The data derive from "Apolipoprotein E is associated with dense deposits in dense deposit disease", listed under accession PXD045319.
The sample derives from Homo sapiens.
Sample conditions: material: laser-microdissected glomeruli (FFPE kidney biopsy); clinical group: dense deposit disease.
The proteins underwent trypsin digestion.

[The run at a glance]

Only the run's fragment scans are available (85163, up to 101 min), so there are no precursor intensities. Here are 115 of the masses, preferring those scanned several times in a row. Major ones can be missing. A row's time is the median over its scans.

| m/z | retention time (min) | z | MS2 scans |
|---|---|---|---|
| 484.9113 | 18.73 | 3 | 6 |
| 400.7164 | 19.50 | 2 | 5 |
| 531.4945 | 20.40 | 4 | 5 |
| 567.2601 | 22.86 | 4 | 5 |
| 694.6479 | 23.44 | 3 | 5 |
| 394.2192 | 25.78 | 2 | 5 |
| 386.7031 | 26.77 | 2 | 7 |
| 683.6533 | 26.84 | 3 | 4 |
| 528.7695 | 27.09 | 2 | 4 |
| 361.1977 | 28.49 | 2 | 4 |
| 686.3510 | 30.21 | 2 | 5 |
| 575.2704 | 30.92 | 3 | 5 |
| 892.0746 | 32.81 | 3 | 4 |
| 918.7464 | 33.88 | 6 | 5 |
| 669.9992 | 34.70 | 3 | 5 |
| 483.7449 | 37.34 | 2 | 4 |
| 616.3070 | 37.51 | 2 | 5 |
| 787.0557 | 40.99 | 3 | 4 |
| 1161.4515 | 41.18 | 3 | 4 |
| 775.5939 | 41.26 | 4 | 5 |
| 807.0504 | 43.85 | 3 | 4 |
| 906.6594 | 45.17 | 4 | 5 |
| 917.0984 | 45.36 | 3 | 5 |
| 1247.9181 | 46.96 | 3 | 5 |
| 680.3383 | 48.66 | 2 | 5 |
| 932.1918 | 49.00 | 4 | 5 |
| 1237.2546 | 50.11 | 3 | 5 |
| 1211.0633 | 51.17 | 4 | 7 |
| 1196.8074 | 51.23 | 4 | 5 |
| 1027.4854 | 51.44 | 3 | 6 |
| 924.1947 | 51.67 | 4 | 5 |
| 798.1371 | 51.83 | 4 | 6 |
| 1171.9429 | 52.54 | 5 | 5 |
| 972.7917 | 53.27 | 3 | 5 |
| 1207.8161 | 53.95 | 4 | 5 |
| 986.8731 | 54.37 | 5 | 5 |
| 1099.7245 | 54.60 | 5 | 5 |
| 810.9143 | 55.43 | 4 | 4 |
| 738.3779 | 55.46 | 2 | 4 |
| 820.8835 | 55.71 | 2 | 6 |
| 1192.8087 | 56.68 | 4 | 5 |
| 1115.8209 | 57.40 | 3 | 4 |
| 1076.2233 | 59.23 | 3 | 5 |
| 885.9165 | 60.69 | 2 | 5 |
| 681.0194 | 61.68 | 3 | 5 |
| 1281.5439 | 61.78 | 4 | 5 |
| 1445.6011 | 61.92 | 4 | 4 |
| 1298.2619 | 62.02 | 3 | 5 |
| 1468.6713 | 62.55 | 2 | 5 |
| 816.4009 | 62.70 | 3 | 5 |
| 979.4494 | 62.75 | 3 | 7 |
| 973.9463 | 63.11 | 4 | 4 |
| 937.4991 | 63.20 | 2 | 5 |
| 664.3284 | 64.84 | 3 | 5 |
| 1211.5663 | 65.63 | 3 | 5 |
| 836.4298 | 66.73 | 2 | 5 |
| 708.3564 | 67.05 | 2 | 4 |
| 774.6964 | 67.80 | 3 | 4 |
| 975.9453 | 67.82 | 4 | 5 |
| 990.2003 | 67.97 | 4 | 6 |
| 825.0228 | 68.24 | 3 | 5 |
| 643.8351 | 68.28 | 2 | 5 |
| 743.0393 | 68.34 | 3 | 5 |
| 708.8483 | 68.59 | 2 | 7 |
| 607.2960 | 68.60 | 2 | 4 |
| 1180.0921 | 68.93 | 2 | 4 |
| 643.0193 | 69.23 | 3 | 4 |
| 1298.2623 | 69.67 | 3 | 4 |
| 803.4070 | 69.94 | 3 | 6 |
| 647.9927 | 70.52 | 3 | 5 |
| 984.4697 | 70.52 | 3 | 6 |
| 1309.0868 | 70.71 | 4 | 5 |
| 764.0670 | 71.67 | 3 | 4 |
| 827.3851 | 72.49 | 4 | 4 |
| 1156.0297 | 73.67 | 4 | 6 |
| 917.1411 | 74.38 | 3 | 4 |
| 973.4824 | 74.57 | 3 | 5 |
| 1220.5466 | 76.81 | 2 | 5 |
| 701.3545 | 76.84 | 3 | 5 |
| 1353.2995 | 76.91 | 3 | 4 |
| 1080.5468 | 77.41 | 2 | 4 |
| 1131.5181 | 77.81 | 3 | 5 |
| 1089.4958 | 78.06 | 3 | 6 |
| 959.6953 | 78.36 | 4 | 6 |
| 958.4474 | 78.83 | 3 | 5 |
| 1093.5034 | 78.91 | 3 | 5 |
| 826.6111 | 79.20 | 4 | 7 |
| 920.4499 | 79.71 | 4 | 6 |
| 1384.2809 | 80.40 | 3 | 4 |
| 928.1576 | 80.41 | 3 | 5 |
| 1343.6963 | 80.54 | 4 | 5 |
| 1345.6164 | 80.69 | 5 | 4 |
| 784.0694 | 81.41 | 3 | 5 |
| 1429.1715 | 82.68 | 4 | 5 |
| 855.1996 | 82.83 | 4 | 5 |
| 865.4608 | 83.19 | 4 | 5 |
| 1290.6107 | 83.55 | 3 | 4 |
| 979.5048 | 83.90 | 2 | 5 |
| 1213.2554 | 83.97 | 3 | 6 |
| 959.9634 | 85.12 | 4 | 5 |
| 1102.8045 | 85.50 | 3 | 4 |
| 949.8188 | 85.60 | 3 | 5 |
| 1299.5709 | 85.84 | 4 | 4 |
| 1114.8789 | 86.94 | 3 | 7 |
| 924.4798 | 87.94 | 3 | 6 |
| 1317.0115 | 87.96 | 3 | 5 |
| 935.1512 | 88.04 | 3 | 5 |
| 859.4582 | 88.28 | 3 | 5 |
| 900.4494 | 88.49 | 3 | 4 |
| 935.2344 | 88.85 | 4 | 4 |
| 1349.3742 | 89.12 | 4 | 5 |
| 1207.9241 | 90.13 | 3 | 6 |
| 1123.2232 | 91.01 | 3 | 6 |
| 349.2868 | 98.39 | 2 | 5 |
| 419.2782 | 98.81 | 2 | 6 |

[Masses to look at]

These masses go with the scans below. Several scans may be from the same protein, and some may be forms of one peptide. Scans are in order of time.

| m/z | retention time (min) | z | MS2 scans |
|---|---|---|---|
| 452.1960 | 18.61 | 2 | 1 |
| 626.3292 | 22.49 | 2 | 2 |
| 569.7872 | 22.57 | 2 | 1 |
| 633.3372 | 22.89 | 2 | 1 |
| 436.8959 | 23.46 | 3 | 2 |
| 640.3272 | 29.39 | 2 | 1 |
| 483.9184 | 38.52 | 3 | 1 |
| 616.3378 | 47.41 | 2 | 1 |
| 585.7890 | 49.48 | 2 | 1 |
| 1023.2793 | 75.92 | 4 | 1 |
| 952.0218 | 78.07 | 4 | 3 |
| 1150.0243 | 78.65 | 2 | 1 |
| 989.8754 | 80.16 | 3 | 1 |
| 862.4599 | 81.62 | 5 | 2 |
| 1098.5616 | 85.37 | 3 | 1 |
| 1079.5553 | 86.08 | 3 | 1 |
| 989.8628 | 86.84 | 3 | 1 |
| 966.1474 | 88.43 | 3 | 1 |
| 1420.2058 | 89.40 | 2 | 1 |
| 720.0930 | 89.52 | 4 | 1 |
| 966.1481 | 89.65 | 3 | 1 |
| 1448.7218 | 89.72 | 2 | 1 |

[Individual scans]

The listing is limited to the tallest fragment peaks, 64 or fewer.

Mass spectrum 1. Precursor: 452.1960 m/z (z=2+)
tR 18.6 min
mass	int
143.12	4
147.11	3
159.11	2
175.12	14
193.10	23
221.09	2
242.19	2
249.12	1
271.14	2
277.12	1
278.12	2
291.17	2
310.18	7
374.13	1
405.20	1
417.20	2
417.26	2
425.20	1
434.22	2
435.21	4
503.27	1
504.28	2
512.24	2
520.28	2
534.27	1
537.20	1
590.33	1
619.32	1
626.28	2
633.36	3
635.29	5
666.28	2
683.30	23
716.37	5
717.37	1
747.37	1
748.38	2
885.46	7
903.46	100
Matches:
* GYGNSDYK | near certain, 99%
Protein: Complement C5 (C5, P01031)
Fragment assignments:
a(2): 193.10
y(6): 683.30
y(2): 310.18
y(1): 147.11
b(2): 221.09
y(6)-NH3: 666.28
y(4): 512.24
y(5): 626.28
y(3): 425.20

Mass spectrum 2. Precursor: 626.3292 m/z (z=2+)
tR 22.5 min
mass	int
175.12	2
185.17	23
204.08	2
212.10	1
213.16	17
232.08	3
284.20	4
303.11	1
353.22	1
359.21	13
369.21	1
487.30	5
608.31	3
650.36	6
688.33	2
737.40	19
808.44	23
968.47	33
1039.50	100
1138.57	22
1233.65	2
Matches:
* IVAC(cam)ASYKPSR | near certain, 99%
Protein: Complement C5 (C5, P01031)
Fragment assignments:
y(9): 1039.50
y(8): 968.47
y(7): 808.44
a(2): 185.17
y(10): 1138.57
y(6): 737.40
b(2): 213.16
y(3): 359.21
y(5): 650.36
y(4): 487.30
b(3): 284.20
internal-AC(cam): 232.08
y(1): 175.12
internal-AC(cam)-CO: 204.08
y(6)++: 369.21
internal-AC(cam)A: 303.11

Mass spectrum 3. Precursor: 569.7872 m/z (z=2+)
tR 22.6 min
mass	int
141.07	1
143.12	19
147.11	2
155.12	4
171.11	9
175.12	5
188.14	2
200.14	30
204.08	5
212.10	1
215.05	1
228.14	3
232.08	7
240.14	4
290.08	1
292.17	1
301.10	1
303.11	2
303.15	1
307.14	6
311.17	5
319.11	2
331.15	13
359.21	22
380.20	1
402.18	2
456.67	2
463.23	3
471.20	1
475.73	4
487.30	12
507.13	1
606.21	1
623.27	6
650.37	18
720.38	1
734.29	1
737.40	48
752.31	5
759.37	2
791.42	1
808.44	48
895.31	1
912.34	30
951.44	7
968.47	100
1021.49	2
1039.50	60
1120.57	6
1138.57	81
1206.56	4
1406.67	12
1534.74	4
Relative to scan 2, this peptide measures about 113.08 Da lighter. Shared peaks include scan 2's y(1), y(3), y(4), y(5), y(6), y(7), y(8) and y(9). Moved by the same mass: that scan's b(3) to 171.11 (b(2) here).
Matches:
* VAC(cam)ASYKPSR | near certain, 99%
Protein: Complement C5 (C5, P01031)
Fragment assignments:
y(8): 968.47
prec: 1138.57
y(9): 1039.50
y(7): 808.44
y(6): 737.40
y(3): 359.21
a(2): 143.12
y(5): 650.37
b(3): 331.15
y(4): 487.30
b(2): 171.11
y(8)-NH3: 951.44
internal-AC(cam): 232.08
internal-AC(cam)-CO: 204.08
y(1): 175.12
y(8)-H2O++: 475.73
y(9)-H2O: 1021.49
b(4): 402.18
internal-AC(cam)A: 303.11
internal-C(cam)AS: 319.11
internal-C(cam)AS-H2O: 301.10
b(5)-H2O: 471.20
a(3): 303.15
internal-YK: 292.17
y(6)-NH3: 720.38

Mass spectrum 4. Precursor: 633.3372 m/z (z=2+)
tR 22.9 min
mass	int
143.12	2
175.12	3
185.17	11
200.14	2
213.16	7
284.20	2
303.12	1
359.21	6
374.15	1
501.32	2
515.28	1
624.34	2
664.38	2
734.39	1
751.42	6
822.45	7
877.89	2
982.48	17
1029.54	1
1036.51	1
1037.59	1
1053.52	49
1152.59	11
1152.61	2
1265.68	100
Against scan 2, the neutral mass is about 14.02 Da heavier. Shared peaks include that scan's b(2), b(3), y(1) and y(3). Shifted by that mass: that scan's y(4) to 501.32, y(5) to 664.38, y(6) to 751.42, y(7) to 822.45, y(8) to 982.48.
Matches:
* IVAC(cam)ASYK(me)PSR | very likely, 90%
Protein: Complement C5 (C5, P01031)
Fragment assignments:
prec: 1265.68
y(9): 1053.52
y(8): 982.48
y(10): 1152.59
a(2): 185.17
y(7): 822.45
b(2): 213.16
y(6): 751.42
y(3): 359.21
y(1): 175.12
b(3): 284.20
y(5): 664.38
prec-H2O++: 624.34
y(4): 501.32
internal-AC(cam)A: 303.12
y(6)-NH3: 734.39

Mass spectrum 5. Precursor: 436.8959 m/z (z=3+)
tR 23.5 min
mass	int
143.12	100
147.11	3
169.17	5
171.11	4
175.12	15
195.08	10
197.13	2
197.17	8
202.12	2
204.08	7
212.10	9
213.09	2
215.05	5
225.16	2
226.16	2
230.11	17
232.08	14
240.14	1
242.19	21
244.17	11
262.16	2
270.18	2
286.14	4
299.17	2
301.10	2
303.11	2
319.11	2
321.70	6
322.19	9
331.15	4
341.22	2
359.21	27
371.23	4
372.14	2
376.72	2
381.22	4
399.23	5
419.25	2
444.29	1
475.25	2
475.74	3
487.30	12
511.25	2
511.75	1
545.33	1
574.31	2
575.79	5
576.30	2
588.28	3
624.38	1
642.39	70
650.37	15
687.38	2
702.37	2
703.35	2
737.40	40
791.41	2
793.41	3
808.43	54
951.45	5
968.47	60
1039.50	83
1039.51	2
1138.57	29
Relative to scan 2, the neutral mass is about 57.02 Da heavier. Recurring here: that scan's y(3), y(4), y(5), y(6), y(7), y(8), y(9) and y(10). Moved by the same mass: scan 2's b(2) to 270.18, b(3) to 341.22.
Matches:
* (cam)-IVAC(cam)ASYKPSR | very likely, 85%
Protein: Complement C5 (C5, P01031)
Fragment assignments:
a(1): 143.12
y(9): 1039.50
y(8): 968.47
y(7): 808.43
y(6): 737.40
y(10): 1138.57
y(3): 359.21
a(2): 242.19
y(1): 175.12
y(5): 650.37
internal-AC(cam): 232.08
y(4): 487.30
internal-AC(cam)-CO: 204.08
b(1): 171.11
internal-VAC(cam): 331.15
internal-AC(cam)A: 303.11
internal-KP: 226.16
internal-C(cam)AS: 319.11
b(2): 270.18
internal-C(cam)AS-H2O: 301.10
y(9)-H2O++: 511.25
b(3): 341.22
y(7)-NH3: 791.41

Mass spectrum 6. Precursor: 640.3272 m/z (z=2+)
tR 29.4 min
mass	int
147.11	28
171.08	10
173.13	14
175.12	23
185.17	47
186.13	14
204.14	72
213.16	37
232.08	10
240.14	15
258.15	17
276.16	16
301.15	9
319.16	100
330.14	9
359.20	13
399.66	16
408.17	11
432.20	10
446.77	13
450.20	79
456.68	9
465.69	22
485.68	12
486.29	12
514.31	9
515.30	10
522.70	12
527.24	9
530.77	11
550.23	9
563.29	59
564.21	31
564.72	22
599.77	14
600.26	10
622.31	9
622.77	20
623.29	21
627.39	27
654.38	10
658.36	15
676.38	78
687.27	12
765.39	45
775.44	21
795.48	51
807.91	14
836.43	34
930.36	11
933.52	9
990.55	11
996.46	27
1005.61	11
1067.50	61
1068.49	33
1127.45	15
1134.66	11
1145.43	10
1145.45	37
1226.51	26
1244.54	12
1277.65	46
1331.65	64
Relative to scan 2, the neutral mass is about 28.00 Da heavier. The peaks in common include that scan's b(2), y(1) and y(3). Moved by the same mass: scan 2's y(4) to 515.30, y(6) to 765.39, y(7) to 836.43, y(8) to 996.46, y(9) to 1067.50.
Matches:
* IVAC(cam)ASYK(fo)PSR | very likely, 90%
Protein: Complement C5 (C5, P01031)
Fragment assignments:
y(9): 1067.50
a(2): 185.17
y(6): 765.39
b(2): 213.16
y(7): 836.43
y(8): 996.46
y(1): 175.12
y(3): 359.20
y(4): 515.30

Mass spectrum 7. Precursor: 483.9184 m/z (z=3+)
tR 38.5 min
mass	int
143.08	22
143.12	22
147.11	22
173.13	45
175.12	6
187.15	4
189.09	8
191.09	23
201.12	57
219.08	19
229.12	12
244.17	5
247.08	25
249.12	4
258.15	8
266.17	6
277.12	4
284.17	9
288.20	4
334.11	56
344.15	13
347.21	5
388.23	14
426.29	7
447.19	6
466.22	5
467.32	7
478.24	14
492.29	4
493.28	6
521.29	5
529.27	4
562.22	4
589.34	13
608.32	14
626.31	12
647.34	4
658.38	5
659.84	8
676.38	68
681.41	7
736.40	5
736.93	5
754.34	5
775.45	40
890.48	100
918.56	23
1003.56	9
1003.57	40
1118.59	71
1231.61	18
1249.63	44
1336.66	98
Matches:
* LSMDIDVSYK(me)HK | very likely, 90%
Protein: Complement C5 (C5, P01031)
Fragment assignments:
y(7): 890.48
y(11): 1336.66
y(9): 1118.59
y(5): 676.38
b(2): 201.12
internal-SMD: 334.11
a(2): 173.13
y(10): 1249.63
y(6): 775.45
internal-MD: 247.08
internal-SM-CO: 191.09
y(1): 147.11
internal-SM: 219.08
y(10)-H2O: 1231.61
prec-NH3+++: 478.24
y(6)++: 388.23
y(4): 589.34
internal-DID: 344.15
internal-DI: 229.12
y(8): 1003.56
y(2): 284.17
y(11)-H2O++: 659.84
y(3): 426.29
y(8)-H2O++: 493.28
y(2)-H2O: 266.17
b(4): 447.19
y(5)-H2O: 658.38

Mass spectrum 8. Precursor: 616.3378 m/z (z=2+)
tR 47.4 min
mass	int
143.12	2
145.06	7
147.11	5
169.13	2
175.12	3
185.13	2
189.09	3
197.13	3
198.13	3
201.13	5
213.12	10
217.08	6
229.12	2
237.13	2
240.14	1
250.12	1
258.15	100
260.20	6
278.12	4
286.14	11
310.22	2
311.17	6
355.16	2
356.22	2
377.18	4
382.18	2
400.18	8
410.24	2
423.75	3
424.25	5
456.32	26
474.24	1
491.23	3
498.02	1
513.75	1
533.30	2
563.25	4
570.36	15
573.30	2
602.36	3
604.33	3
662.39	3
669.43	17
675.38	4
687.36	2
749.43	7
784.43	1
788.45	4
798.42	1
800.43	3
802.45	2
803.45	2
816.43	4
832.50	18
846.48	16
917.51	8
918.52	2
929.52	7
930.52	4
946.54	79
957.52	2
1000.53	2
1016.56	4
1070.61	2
Matches:
* (cam)-DINYVNPVIK | likely, 65%
Protein: Complement C5 (C5, P01031), if the peptide is right
Fragment assignments:
a(2): 258.15
y(8): 946.54
y(4): 456.32
y(7): 832.50
y(6): 669.43
y(5): 570.36
b(2): 286.14
b(3): 400.18
a(1): 145.06
y(2): 260.20
internal-VNP: 311.17
y(1): 147.11
b(4): 563.25
internal-NY: 278.12
internal-NYV: 377.18
internal-NYVN: 491.23
internal-PV: 197.13
internal-PV-CO: 169.13
internal-VNPV: 410.24
internal-PVI: 310.22
internal-NY-CO: 250.12
internal-YVNP: 474.24

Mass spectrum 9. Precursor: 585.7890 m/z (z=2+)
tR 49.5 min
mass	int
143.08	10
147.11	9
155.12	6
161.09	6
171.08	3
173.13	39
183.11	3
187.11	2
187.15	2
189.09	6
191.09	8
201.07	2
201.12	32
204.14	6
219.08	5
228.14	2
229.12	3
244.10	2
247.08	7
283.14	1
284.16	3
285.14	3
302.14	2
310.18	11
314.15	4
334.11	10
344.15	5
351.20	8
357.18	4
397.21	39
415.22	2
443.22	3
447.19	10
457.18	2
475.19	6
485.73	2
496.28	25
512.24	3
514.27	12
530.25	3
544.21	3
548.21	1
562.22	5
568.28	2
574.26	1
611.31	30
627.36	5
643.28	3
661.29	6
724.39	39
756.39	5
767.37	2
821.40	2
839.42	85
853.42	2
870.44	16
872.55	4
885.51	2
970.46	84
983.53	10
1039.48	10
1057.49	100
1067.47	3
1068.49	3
Relative to scan 7, this peptide measures about 279.17 Da lighter. The peaks in common include scan 7's b(2), b(4) and y(1). Moved by the same mass: scan 7's y(4) to 310.18 (y(2) here), y(5) to 397.21 (y(3) here), y(6) to 496.28 (y(4) here), y(7) to 611.31 (y(5) here), y(8) to 724.39 (y(6) here).
Matches:
* LSMDIDVSYK | near certain, 99%
Protein: Complement C5 (C5, P01031)
Fragment assignments:
y(9): 1057.49
y(7): 839.42
y(8): 970.46
a(2): 173.13
y(6): 724.39
y(3): 397.21
b(2): 201.12
y(5): 611.31
y(4): 496.28
y(2): 310.18
internal-SMD: 334.11
b(4): 447.19
y(9)-H2O: 1039.48
y(1): 147.11
internal-SM-CO: 191.09
internal-MD: 247.08
internal-MDID: 475.19
internal-SM: 219.08
internal-DID: 344.15
b(3)-H2O: 314.15
internal-DIDV: 443.22
internal-DI: 229.12
b(2)-H2O: 183.11
y(7)-H2O: 821.40
y(8)++: 485.73
internal-IDVS: 415.22
internal-SM-H2O: 201.07
internal-VS: 187.11
internal-DVS: 302.14

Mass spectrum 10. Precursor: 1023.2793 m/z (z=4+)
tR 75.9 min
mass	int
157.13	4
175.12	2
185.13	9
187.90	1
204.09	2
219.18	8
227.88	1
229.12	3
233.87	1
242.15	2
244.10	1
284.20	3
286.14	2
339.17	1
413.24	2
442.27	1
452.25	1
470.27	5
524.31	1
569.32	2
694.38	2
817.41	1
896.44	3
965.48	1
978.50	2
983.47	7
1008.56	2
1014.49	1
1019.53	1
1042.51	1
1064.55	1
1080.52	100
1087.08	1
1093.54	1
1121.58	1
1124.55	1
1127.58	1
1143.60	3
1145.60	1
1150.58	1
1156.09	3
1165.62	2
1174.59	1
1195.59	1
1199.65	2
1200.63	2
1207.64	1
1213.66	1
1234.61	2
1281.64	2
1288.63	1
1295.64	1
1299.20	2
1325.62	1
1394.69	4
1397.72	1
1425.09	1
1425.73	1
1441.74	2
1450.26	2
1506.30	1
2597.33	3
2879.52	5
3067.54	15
Matches:
* ALVEGVDQLFTDYQIKDGHVILQLNSIPSSDFLC(cam)VR | very likely, 90%
Protein: Complement C5 (C5, P01031)
Fragment assignments:
y(9): 1080.52
b(2): 185.13
y(8): 983.47
b(26)-H2O: 2879.52
b(5): 470.27
a(2): 157.13
y(12): 1394.69
y(7): 896.44
internal-VE: 229.12
b(3): 284.20
y(5): 694.38
y(1): 175.12
internal-VEG: 286.14
y(21)++: 1199.65
b(6): 569.32
internal-QL: 242.15
b(4): 413.24
y(25)-H2O++: 1450.26
y(30)+++: 1174.59
b(5)-H2O: 452.25
a(5): 442.27
b(12): 1288.63
y(31)+++: 1207.64

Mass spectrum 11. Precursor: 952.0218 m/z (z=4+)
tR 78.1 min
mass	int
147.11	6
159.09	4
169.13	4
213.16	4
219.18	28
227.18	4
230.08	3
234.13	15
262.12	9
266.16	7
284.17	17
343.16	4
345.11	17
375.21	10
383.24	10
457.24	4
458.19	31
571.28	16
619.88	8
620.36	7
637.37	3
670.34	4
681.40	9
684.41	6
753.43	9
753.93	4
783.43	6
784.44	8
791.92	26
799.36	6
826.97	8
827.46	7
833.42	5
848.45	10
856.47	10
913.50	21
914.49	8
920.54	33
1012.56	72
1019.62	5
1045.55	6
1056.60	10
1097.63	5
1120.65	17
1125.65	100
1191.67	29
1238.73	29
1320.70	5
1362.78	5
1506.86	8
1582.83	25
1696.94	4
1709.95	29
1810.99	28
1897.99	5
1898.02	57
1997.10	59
Matches:
* NFLGRPVEVLLNDDLIVSTGFGSGLATVHVTTVVHK | near certain, 99%
Protein: Complement C5 (C5, P01031)
Fragment assignments:
b(10): 1125.65
b(9): 1012.56
y(20): 1997.10
y(19): 1898.02
y(8): 920.54
internal-LNDD: 458.19
y(11): 1191.67
y(17): 1709.95
b(11): 1238.73
y(18): 1810.99
b(14)++: 791.92
b(14): 1582.83
b(8): 913.50
y(2): 284.17
y(10): 1120.65
internal-NDD: 345.11
a(2): 234.13
y(3): 383.24
b(3): 375.21
y(25)+++: 856.47
b(15)++: 848.45
b(2): 262.12
y(15)++: 753.43
y(13)++: 681.40
b(11)++: 619.88
b(7): 784.44
y(16)++: 826.97
y(2)-H2O: 266.16
y(6): 684.41
y(1): 147.11
y(9): 1019.62
internal-VL: 213.16
b(8)++: 457.24
internal-LL: 227.18
internal-ND: 230.08

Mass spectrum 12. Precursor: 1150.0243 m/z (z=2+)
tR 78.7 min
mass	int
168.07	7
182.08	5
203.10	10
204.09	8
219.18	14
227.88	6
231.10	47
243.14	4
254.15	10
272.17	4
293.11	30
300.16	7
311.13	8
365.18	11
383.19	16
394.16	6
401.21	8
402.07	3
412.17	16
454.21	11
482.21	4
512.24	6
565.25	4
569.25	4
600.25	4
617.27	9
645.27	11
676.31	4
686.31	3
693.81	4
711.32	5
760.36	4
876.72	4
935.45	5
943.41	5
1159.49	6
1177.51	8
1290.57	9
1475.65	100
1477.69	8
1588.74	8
Matches:
* YGGGFYSTQDTINAIEGLTEY | very likely, 90%
Protein: Complement C5 (C5, P01031)
Fragment assignments:
b(14): 1475.65
internal-TE: 231.10
y(2)-H2O: 293.11
y(3): 412.17
b(6): 645.27
a(5): 454.21
internal-TE-CO: 203.10
b(12): 1290.57
y(2): 311.13
internal-EGLT: 401.21
b(11): 1177.51
b(15): 1588.74
internal-IEG: 300.16
y(3)-H2O: 394.16
b(11)-H2O: 1159.49
y(6): 711.32
y(1): 182.08
b(9)-H2O: 943.41
internal-IE: 243.14
b(5): 482.21

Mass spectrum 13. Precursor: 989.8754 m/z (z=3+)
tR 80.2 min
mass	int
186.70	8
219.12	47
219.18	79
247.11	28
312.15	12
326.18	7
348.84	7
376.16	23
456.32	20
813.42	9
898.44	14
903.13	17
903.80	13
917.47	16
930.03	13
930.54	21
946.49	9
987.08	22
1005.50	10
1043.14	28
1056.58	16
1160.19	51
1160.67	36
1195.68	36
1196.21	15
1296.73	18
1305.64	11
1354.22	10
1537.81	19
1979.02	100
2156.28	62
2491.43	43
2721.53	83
Matches: no confident match

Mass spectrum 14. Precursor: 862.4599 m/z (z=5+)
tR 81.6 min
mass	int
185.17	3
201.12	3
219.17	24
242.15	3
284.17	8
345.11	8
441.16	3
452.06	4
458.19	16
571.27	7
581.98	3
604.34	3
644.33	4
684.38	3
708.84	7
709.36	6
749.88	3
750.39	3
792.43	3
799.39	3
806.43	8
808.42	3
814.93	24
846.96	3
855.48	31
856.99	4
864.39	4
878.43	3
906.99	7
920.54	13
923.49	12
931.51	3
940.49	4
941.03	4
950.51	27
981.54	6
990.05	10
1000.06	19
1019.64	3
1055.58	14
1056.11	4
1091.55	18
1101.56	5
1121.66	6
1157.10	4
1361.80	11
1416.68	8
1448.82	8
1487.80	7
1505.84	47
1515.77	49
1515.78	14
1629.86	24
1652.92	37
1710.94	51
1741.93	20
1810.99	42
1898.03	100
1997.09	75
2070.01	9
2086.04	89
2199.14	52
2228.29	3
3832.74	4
Matches:
* MTDK(fo)NFLGRPVEVLLNDDLIVSTGFGSGLATVHVTTVVHK | long shot, 20%
* (fo)-MTDKNFLGRPVEVLLNDDLIVSTGFGSGLATVHVTTVVHK | long shot, 15%
Protein: Complement C5 (C5, P01031), if the peptide is right
Fragment assignments, assuming the first:
y(19): 1898.03
b(18): 2086.04
y(20): 1997.09
b(19): 2199.14
b(13): 1515.77
y(15): 1505.84
y(18): 1810.99
y(16): 1652.92
y(17)++: 855.48
b(14)++: 814.93
b(15): 1741.93
b(9): 1091.55
internal-LNDD: 458.19
y(21)++: 1055.58
y(8): 920.54
y(13): 1361.80
y(20)-H2O++: 990.05
b(14)-NH3++: 806.43
b(12): 1416.68
y(2): 284.17
y(14): 1448.82
internal-NDD: 345.11
b(12)++: 708.84
y(19)-H2O++: 940.49
b(11)++: 644.33
y(17)-NH3++: 846.96
b(13)-NH3++: 749.88
internal-TV: 201.12
y(18)+++: 604.34
internal-GLA: 242.15

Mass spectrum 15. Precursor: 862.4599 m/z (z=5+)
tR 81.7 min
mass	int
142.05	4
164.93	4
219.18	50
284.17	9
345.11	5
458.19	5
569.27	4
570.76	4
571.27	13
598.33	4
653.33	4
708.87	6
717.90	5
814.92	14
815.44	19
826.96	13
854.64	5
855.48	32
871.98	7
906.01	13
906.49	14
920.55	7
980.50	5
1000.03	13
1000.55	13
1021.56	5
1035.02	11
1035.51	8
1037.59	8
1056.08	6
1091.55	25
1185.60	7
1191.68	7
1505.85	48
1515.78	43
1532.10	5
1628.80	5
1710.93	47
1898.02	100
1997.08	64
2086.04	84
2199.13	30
Matches:
* MTDK(fo)NFLGRPVEVLLNDDLIVSTGFGSGLATVHVTTVVHK | long shot, 35%
Protein: Complement C5 (C5, P01031), if the peptide is right
Fragment assignments:
y(19): 1898.02
b(18): 2086.04
y(20): 1997.08
y(15): 1505.85
b(13): 1515.78
y(17)++: 855.48
b(19): 2199.13
b(19)-NH3++: 1091.55
b(14)++: 814.92
y(18)++: 906.01
y(16)++: 826.96
b(18)-NH3++: 1035.02
y(2): 284.17
y(8): 920.55
y(11): 1191.68
internal-NDD: 345.11
internal-LNDD: 458.19

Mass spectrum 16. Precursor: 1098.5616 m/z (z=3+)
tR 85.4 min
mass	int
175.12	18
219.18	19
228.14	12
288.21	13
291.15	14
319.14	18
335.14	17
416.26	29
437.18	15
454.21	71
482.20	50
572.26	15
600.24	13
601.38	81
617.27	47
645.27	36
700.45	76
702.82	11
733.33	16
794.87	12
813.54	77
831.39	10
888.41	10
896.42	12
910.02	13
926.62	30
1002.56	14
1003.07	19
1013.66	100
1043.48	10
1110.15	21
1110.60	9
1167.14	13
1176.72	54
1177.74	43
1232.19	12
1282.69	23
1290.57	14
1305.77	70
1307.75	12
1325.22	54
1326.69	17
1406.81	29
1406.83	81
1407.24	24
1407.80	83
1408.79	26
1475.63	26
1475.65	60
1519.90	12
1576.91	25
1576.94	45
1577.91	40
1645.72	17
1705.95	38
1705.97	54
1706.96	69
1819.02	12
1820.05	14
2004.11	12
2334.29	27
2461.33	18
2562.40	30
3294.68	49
Compared with scan 12, this peptide measures about 994.63 Da heavier. Recurring here: scan 12's b(5), b(6), b(12) and b(14). Shifted by that mass: scan 12's y(1) to 1176.72 (y(9) here), y(2) to 1305.77 (y(10) here), y(3) to 1406.81 (y(11) here), y(6) to 1705.95 (y(14) here).
Matches:
* YGGGFYSTQDTINAIEGLTEYSLLVK(cam)QLR | very likely, 90%
Protein: Complement C5 (C5, P01031)
Fragment assignments:
y(8): 1013.66
y(4): 601.38
y(6): 813.54
y(5): 700.45
a(5): 454.21
y(10): 1305.77
y(14) M+1: 1706.96
b(14): 1475.65
y(9): 1176.72
y(23)++: 1325.22
b(5): 482.20
a(6): 617.27
y(13) M+1: 1577.91
y(14): 1705.95
b(6): 645.27
y(7): 926.62
y(22): 2562.40
y(3): 416.26
y(11): 1406.81
y(13): 1576.91
y(17)++ M+1: 1003.07
y(1): 175.12
y(21): 2461.33
internal-GGGF: 319.14
b(4): 335.14
y(17)++: 1002.56
b(12): 1290.57
y(20)++: 1167.14
y(2): 288.21
y(15)++: 910.02
y(15): 1819.02
internal-IN: 228.14
y(17): 2004.11
y(12): 1519.90

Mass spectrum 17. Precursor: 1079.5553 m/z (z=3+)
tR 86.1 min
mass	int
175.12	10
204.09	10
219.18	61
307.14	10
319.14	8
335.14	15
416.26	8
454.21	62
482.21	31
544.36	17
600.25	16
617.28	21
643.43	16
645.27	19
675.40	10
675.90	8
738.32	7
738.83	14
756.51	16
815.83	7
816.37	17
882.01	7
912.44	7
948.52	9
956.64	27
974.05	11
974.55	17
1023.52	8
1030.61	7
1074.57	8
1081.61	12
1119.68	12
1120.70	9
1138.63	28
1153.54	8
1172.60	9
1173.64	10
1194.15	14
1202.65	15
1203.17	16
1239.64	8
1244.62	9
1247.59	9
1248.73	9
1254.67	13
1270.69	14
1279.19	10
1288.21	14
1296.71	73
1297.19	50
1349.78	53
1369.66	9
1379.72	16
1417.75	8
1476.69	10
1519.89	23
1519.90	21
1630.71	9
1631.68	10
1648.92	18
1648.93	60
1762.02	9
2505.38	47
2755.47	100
Against scan 16, this peptide measures about 57.02 Da lighter. Shared peaks include that scan's b(4), b(5), b(6), y(1) and y(3). Moved by the same mass: that scan's y(4) to 544.36, y(5) to 643.43, y(6) to 756.51, y(8) to 956.64, y(9) to 1119.68.
Matches:
* YGGGFYSTQDTINAIEGLTEYSLLVKQLR | near certain, 99%
Protein: Complement C5 (C5, P01031)
Fragment assignments:
y(24): 2755.47
y(23)++: 1296.71
a(5): 454.21
y(14): 1648.93
y(11): 1349.78
y(22): 2505.38
b(5): 482.21
y(20)++: 1138.63
y(8): 956.64
y(13): 1519.89
a(6): 617.28
b(6): 645.27
y(4): 544.36
y(6): 756.51
y(5): 643.43
y(21)++: 1202.65
b(4): 335.14
y(21)-NH3++: 1194.15
y(9): 1119.68
y(17)++: 974.05
y(11)++: 675.40
y(1): 175.12
y(10): 1248.73
y(15): 1762.02
y(3): 416.26
internal-GGGF: 319.14

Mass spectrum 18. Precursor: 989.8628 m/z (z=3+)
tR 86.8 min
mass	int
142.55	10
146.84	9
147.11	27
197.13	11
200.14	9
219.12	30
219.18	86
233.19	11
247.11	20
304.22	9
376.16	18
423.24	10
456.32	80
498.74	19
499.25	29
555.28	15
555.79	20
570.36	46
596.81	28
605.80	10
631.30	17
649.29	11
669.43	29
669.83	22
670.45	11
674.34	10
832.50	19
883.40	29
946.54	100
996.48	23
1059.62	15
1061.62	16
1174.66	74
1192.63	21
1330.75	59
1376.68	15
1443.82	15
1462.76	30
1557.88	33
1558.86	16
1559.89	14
Matches:
* M(ox)VETTAYALLTSLNLK(fo)DINYVNPVIK | very likely, 90%
Protein: Complement C5 (C5, P01031)
Fragment assignments:
y(8): 946.54
y(4): 456.32
y(10): 1174.66
y(11): 1330.75
y(5): 570.36
y(13): 1557.88
a(2): 219.12
b(8): 883.40
y(6): 669.43
y(1): 147.11
b(9): 996.48
b(2): 247.11
y(7): 832.50
b(3): 376.16
y(9): 1059.62
y(12): 1443.82
b(6): 649.29
internal-PV: 197.13

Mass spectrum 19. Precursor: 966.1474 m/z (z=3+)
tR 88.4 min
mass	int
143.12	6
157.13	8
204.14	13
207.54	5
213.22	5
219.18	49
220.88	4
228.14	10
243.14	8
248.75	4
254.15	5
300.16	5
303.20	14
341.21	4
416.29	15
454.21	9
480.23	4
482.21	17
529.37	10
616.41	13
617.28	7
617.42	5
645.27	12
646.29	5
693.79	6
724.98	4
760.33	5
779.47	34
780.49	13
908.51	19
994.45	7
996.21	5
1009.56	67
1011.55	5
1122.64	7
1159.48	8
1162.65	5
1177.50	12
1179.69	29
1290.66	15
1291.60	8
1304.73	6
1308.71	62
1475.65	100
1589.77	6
Matches: unknown

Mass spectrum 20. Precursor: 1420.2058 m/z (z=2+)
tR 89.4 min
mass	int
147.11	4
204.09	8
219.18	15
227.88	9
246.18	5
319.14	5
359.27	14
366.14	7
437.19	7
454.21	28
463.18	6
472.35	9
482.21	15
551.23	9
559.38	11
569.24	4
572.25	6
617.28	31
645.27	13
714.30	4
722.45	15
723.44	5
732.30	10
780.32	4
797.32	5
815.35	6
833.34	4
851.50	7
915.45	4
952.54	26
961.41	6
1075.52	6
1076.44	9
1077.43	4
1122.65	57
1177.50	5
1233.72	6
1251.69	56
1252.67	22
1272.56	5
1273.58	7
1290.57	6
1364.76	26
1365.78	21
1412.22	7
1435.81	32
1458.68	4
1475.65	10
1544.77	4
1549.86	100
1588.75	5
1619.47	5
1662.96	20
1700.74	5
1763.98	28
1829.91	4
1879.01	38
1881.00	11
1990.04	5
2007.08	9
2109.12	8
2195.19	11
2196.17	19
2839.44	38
Compared with scan 17, this peptide measures about 397.25 Da lighter. Recurring here: scan 17's b(5) and b(6). Moved by the same mass: that scan's y(4) to 147.11 (y(1) here), y(5) to 246.18 (y(2) here), y(6) to 359.27 (y(3) here), y(8) to 559.38 (y(5) here), y(10) to 851.50 (y(7) here).
Matches:
* YGGGFYSTQDTINAIEGLTEYSLLVK | near certain, 99%
Protein: Complement C5 (C5, P01031)
Fragment assignments:
y(14): 1549.86
y(10): 1122.65
y(11): 1251.69
y(17): 1879.01
y(13): 1435.81
a(6): 617.28
a(5): 454.21
y(16): 1763.98
y(8): 952.54
y(12): 1364.76
y(15): 1662.96
b(5): 482.21
y(6): 722.45
y(3): 359.27
b(6): 645.27
y(20): 2195.19
y(5): 559.38
b(7): 732.30
b(14): 1475.65
y(4): 472.35
b(10): 1076.44
y(18): 2007.08
y(7): 851.50
b(9): 961.41
b(8)-H2O: 815.35
b(12): 1290.57
internal-GGGF: 319.14
b(15): 1588.75
y(2): 246.18
b(16)-NH3: 1700.74
b(12)-H2O: 1272.56
b(11): 1177.50
y(18)-NH3: 1990.04
b(7)-H2O: 714.30
y(1): 147.11
b(8): 833.34

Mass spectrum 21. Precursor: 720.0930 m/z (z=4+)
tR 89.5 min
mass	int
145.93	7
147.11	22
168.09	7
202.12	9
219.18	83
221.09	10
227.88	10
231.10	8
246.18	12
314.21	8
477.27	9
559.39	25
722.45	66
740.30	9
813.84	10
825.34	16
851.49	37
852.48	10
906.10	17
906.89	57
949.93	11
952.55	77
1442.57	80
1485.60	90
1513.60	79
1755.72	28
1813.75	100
Matches:
* YGGGFYSTQDTINAIEGLTEYSLLVK with a calcium ion in place of two protons (+37.947 Da); the site is not settled | toss-up, 40%
Protein: Complement C5 (C5, P01031), if the peptide is right
Fragment assignments:
a(14): 1485.60
b(13): 1442.57
b(14): 1513.60
y(8): 952.55
y(6): 722.45
y(7): 851.49
b(16): 1755.72
y(5): 559.39
y(1): 147.11
y(2): 246.18
b(2): 221.09
internal-SLL: 314.21
internal-TE: 231.10

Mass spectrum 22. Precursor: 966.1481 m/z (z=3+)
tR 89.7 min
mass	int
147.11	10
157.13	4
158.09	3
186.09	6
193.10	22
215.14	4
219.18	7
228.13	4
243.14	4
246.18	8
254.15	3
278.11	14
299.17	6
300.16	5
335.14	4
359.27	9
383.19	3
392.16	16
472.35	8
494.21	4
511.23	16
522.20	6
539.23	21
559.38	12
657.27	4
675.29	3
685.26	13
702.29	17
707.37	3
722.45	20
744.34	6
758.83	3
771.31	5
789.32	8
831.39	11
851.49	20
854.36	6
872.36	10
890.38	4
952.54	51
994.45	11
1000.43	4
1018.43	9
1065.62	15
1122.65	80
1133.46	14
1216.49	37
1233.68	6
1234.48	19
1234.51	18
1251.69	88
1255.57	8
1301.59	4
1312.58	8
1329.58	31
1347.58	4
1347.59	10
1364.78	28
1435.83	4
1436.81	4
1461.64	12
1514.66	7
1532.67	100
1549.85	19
Compared with scan 20, this peptide measures about 57.03 Da heavier. Shared peaks include that scan's y(5), y(6), y(7), y(8), y(10), y(11), y(12) and y(14). Shifted by that mass: that scan's b(5) to 539.23, b(6) to 702.29, b(7) to 789.32, b(8) to 890.38, b(9) to 1018.43.
Matches:
* (cam)-YGGGFYSTQDTINAIEGLTEYSLLVK | likely, 70%
Protein: Complement C5 (C5, P01031), if the peptide is right
Fragment assignments:
b(14): 1532.67
y(11): 1251.69
y(10): 1122.65
y(8): 952.54
b(11)-H2O: 1216.49
b(12)-H2O: 1329.58
y(12): 1364.78
a(1): 193.10
b(5): 539.23
y(7): 851.49
y(6): 722.45
y(14): 1549.85
b(11): 1234.51
b(6): 702.29
b(4): 392.16
a(5): 511.23
y(9): 1065.62
b(10): 1133.46
b(2): 278.11
b(13): 1461.64
y(5): 559.38
b(8)-H2O: 872.36
y(1): 147.11
b(12): 1347.59
y(3): 359.27
b(9): 1018.43
y(2): 246.18
y(4): 472.35
b(7): 789.32
b(14)-H2O: 1514.66
internal-INA: 299.17
internal-NA: 186.09
y(11)-H2O: 1233.68
b(7)-H2O: 771.31
internal-IEG: 300.16
internal-IE: 243.14
b(8): 890.38
internal-TI: 215.14
b(3): 335.14
internal-IN: 228.13
internal-NA-CO: 158.09

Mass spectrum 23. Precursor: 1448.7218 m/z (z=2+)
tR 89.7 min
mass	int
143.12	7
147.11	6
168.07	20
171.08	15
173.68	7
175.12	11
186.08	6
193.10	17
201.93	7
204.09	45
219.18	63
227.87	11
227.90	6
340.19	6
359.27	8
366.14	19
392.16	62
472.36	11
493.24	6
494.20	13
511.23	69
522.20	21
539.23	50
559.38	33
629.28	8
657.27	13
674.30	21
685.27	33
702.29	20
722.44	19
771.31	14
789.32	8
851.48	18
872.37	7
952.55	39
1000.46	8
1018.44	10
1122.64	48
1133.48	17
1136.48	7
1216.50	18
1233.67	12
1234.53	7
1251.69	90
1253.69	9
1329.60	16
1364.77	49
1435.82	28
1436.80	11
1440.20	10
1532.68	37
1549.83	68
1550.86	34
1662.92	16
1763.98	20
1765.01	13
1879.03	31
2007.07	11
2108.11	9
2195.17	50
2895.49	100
Compared with scan 20, this peptide measures about 57.03 Da heavier. Recurring here: scan 20's y(11), y(12), y(13), y(14), y(16), y(17), y(18) and y(20). Shifted by that mass: that scan's b(5) to 539.23, b(6) to 702.29, b(7) to 789.32, b(9) to 1018.44, b(14) to 1532.68.
Matches:
* (cam)-YGGGFYSTQDTINAIEGLTEYSLLVK | likely, 70%
Protein: Complement C5 (C5, P01031), if the peptide is right
Fragment assignments:
y(11): 1251.69
a(5): 511.23
y(14): 1549.83
b(4): 392.16
y(20): 2195.17
b(5): 539.23
y(12): 1364.77
y(10): 1122.64
y(8): 952.55
b(14): 1532.68
y(5): 559.38
y(17): 1879.03
y(13): 1435.82
y(16): 1763.98
b(6): 702.29
y(6): 722.44
y(7): 851.48
b(11)-H2O: 1216.50
a(1): 193.10
b(12)-H2O: 1329.60
y(15): 1662.92
b(7)-H2O: 771.31
y(11)-H2O: 1233.67
y(4): 472.36
y(18): 2007.07
prec-NH3++: 1440.20
b(9): 1018.44
y(19): 2108.11
b(7): 789.32
y(3): 359.27
b(8)-H2O: 872.37
internal-EYSL: 493.24
y(1): 147.11

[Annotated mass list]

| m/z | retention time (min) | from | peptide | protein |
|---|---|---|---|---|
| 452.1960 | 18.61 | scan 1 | GYGNSDYK | C5 |
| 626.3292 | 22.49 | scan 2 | IVAC(cam)ASYKPSR | C5 |
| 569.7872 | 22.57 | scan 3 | VAC(cam)ASYKPSR | C5 |
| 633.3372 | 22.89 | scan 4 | IVAC(cam)ASYK(me)PSR | C5 |
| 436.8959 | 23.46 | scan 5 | (cam)-IVAC(cam)ASYKPSR | C5 |
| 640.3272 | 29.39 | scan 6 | IVAC(cam)ASYK(fo)PSR | C5 |
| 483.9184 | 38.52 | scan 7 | LSMDIDVSYK(me)HK | C5 |
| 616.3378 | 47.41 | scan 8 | (cam)-DINYVNPVIK (uncertain) | C5, if the peptide is right |
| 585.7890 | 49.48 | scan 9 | LSMDIDVSYK | C5 |
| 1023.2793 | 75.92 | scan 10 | ALVEGVDQLFTDYQIKDGHVILQLNSIPSSDFLC(cam)VR | C5 |
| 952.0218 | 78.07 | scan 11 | NFLGRPVEVLLNDDLIVSTGFGSGLATVHVTTVVHK | C5 |
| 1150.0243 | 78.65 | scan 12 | YGGGFYSTQDTINAIEGLTEY | C5 |
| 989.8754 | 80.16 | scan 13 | unassigned | - |
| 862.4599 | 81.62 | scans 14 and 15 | MTDK(fo)NFLGRPVEVLLNDDLIVSTGFGSGLATVHVTTVVHK (only a guess) | C5, if the peptide is right |
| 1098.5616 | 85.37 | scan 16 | YGGGFYSTQDTINAIEGLTEYSLLVK(cam)QLR | C5 |
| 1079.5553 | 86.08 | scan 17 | YGGGFYSTQDTINAIEGLTEYSLLVKQLR | C5 |
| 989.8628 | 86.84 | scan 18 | M(ox)VETTAYALLTSLNLK(fo)DINYVNPVIK | C5 |
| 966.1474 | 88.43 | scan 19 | unassigned | - |
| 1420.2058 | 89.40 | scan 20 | YGGGFYSTQDTINAIEGLTEYSLLVK | C5 |
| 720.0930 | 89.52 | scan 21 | YGGGFYSTQDTINAIEGLTEYSLLVK, carrying a calcium ion in place of two protons (+37.947 Da) at an undetermined site (only a guess) | C5, if the peptide is right |
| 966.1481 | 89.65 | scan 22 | (cam)-YGGGFYSTQDTINAIEGLTEYSLLVK (uncertain) | C5, if the peptide is right |
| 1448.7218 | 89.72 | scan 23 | (cam)-YGGGFYSTQDTINAIEGLTEYSLLVK (uncertain) | C5, if the peptide is right |

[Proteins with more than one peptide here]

- Scans 1, 2, 3, 4, 5, 6, 7, 9, 10, 11, 12, 16, 17, 18 and 20: 11 peptides of Complement C5 (C5, P01031). These scans cover residues 1247-1272, 1280-1320, 1332-1367, 1393-1400, 1402-1412 and 1441-1476 of its 1676 residues. Scans 8, 14, 15, 21, 22 and 23 may belong here too.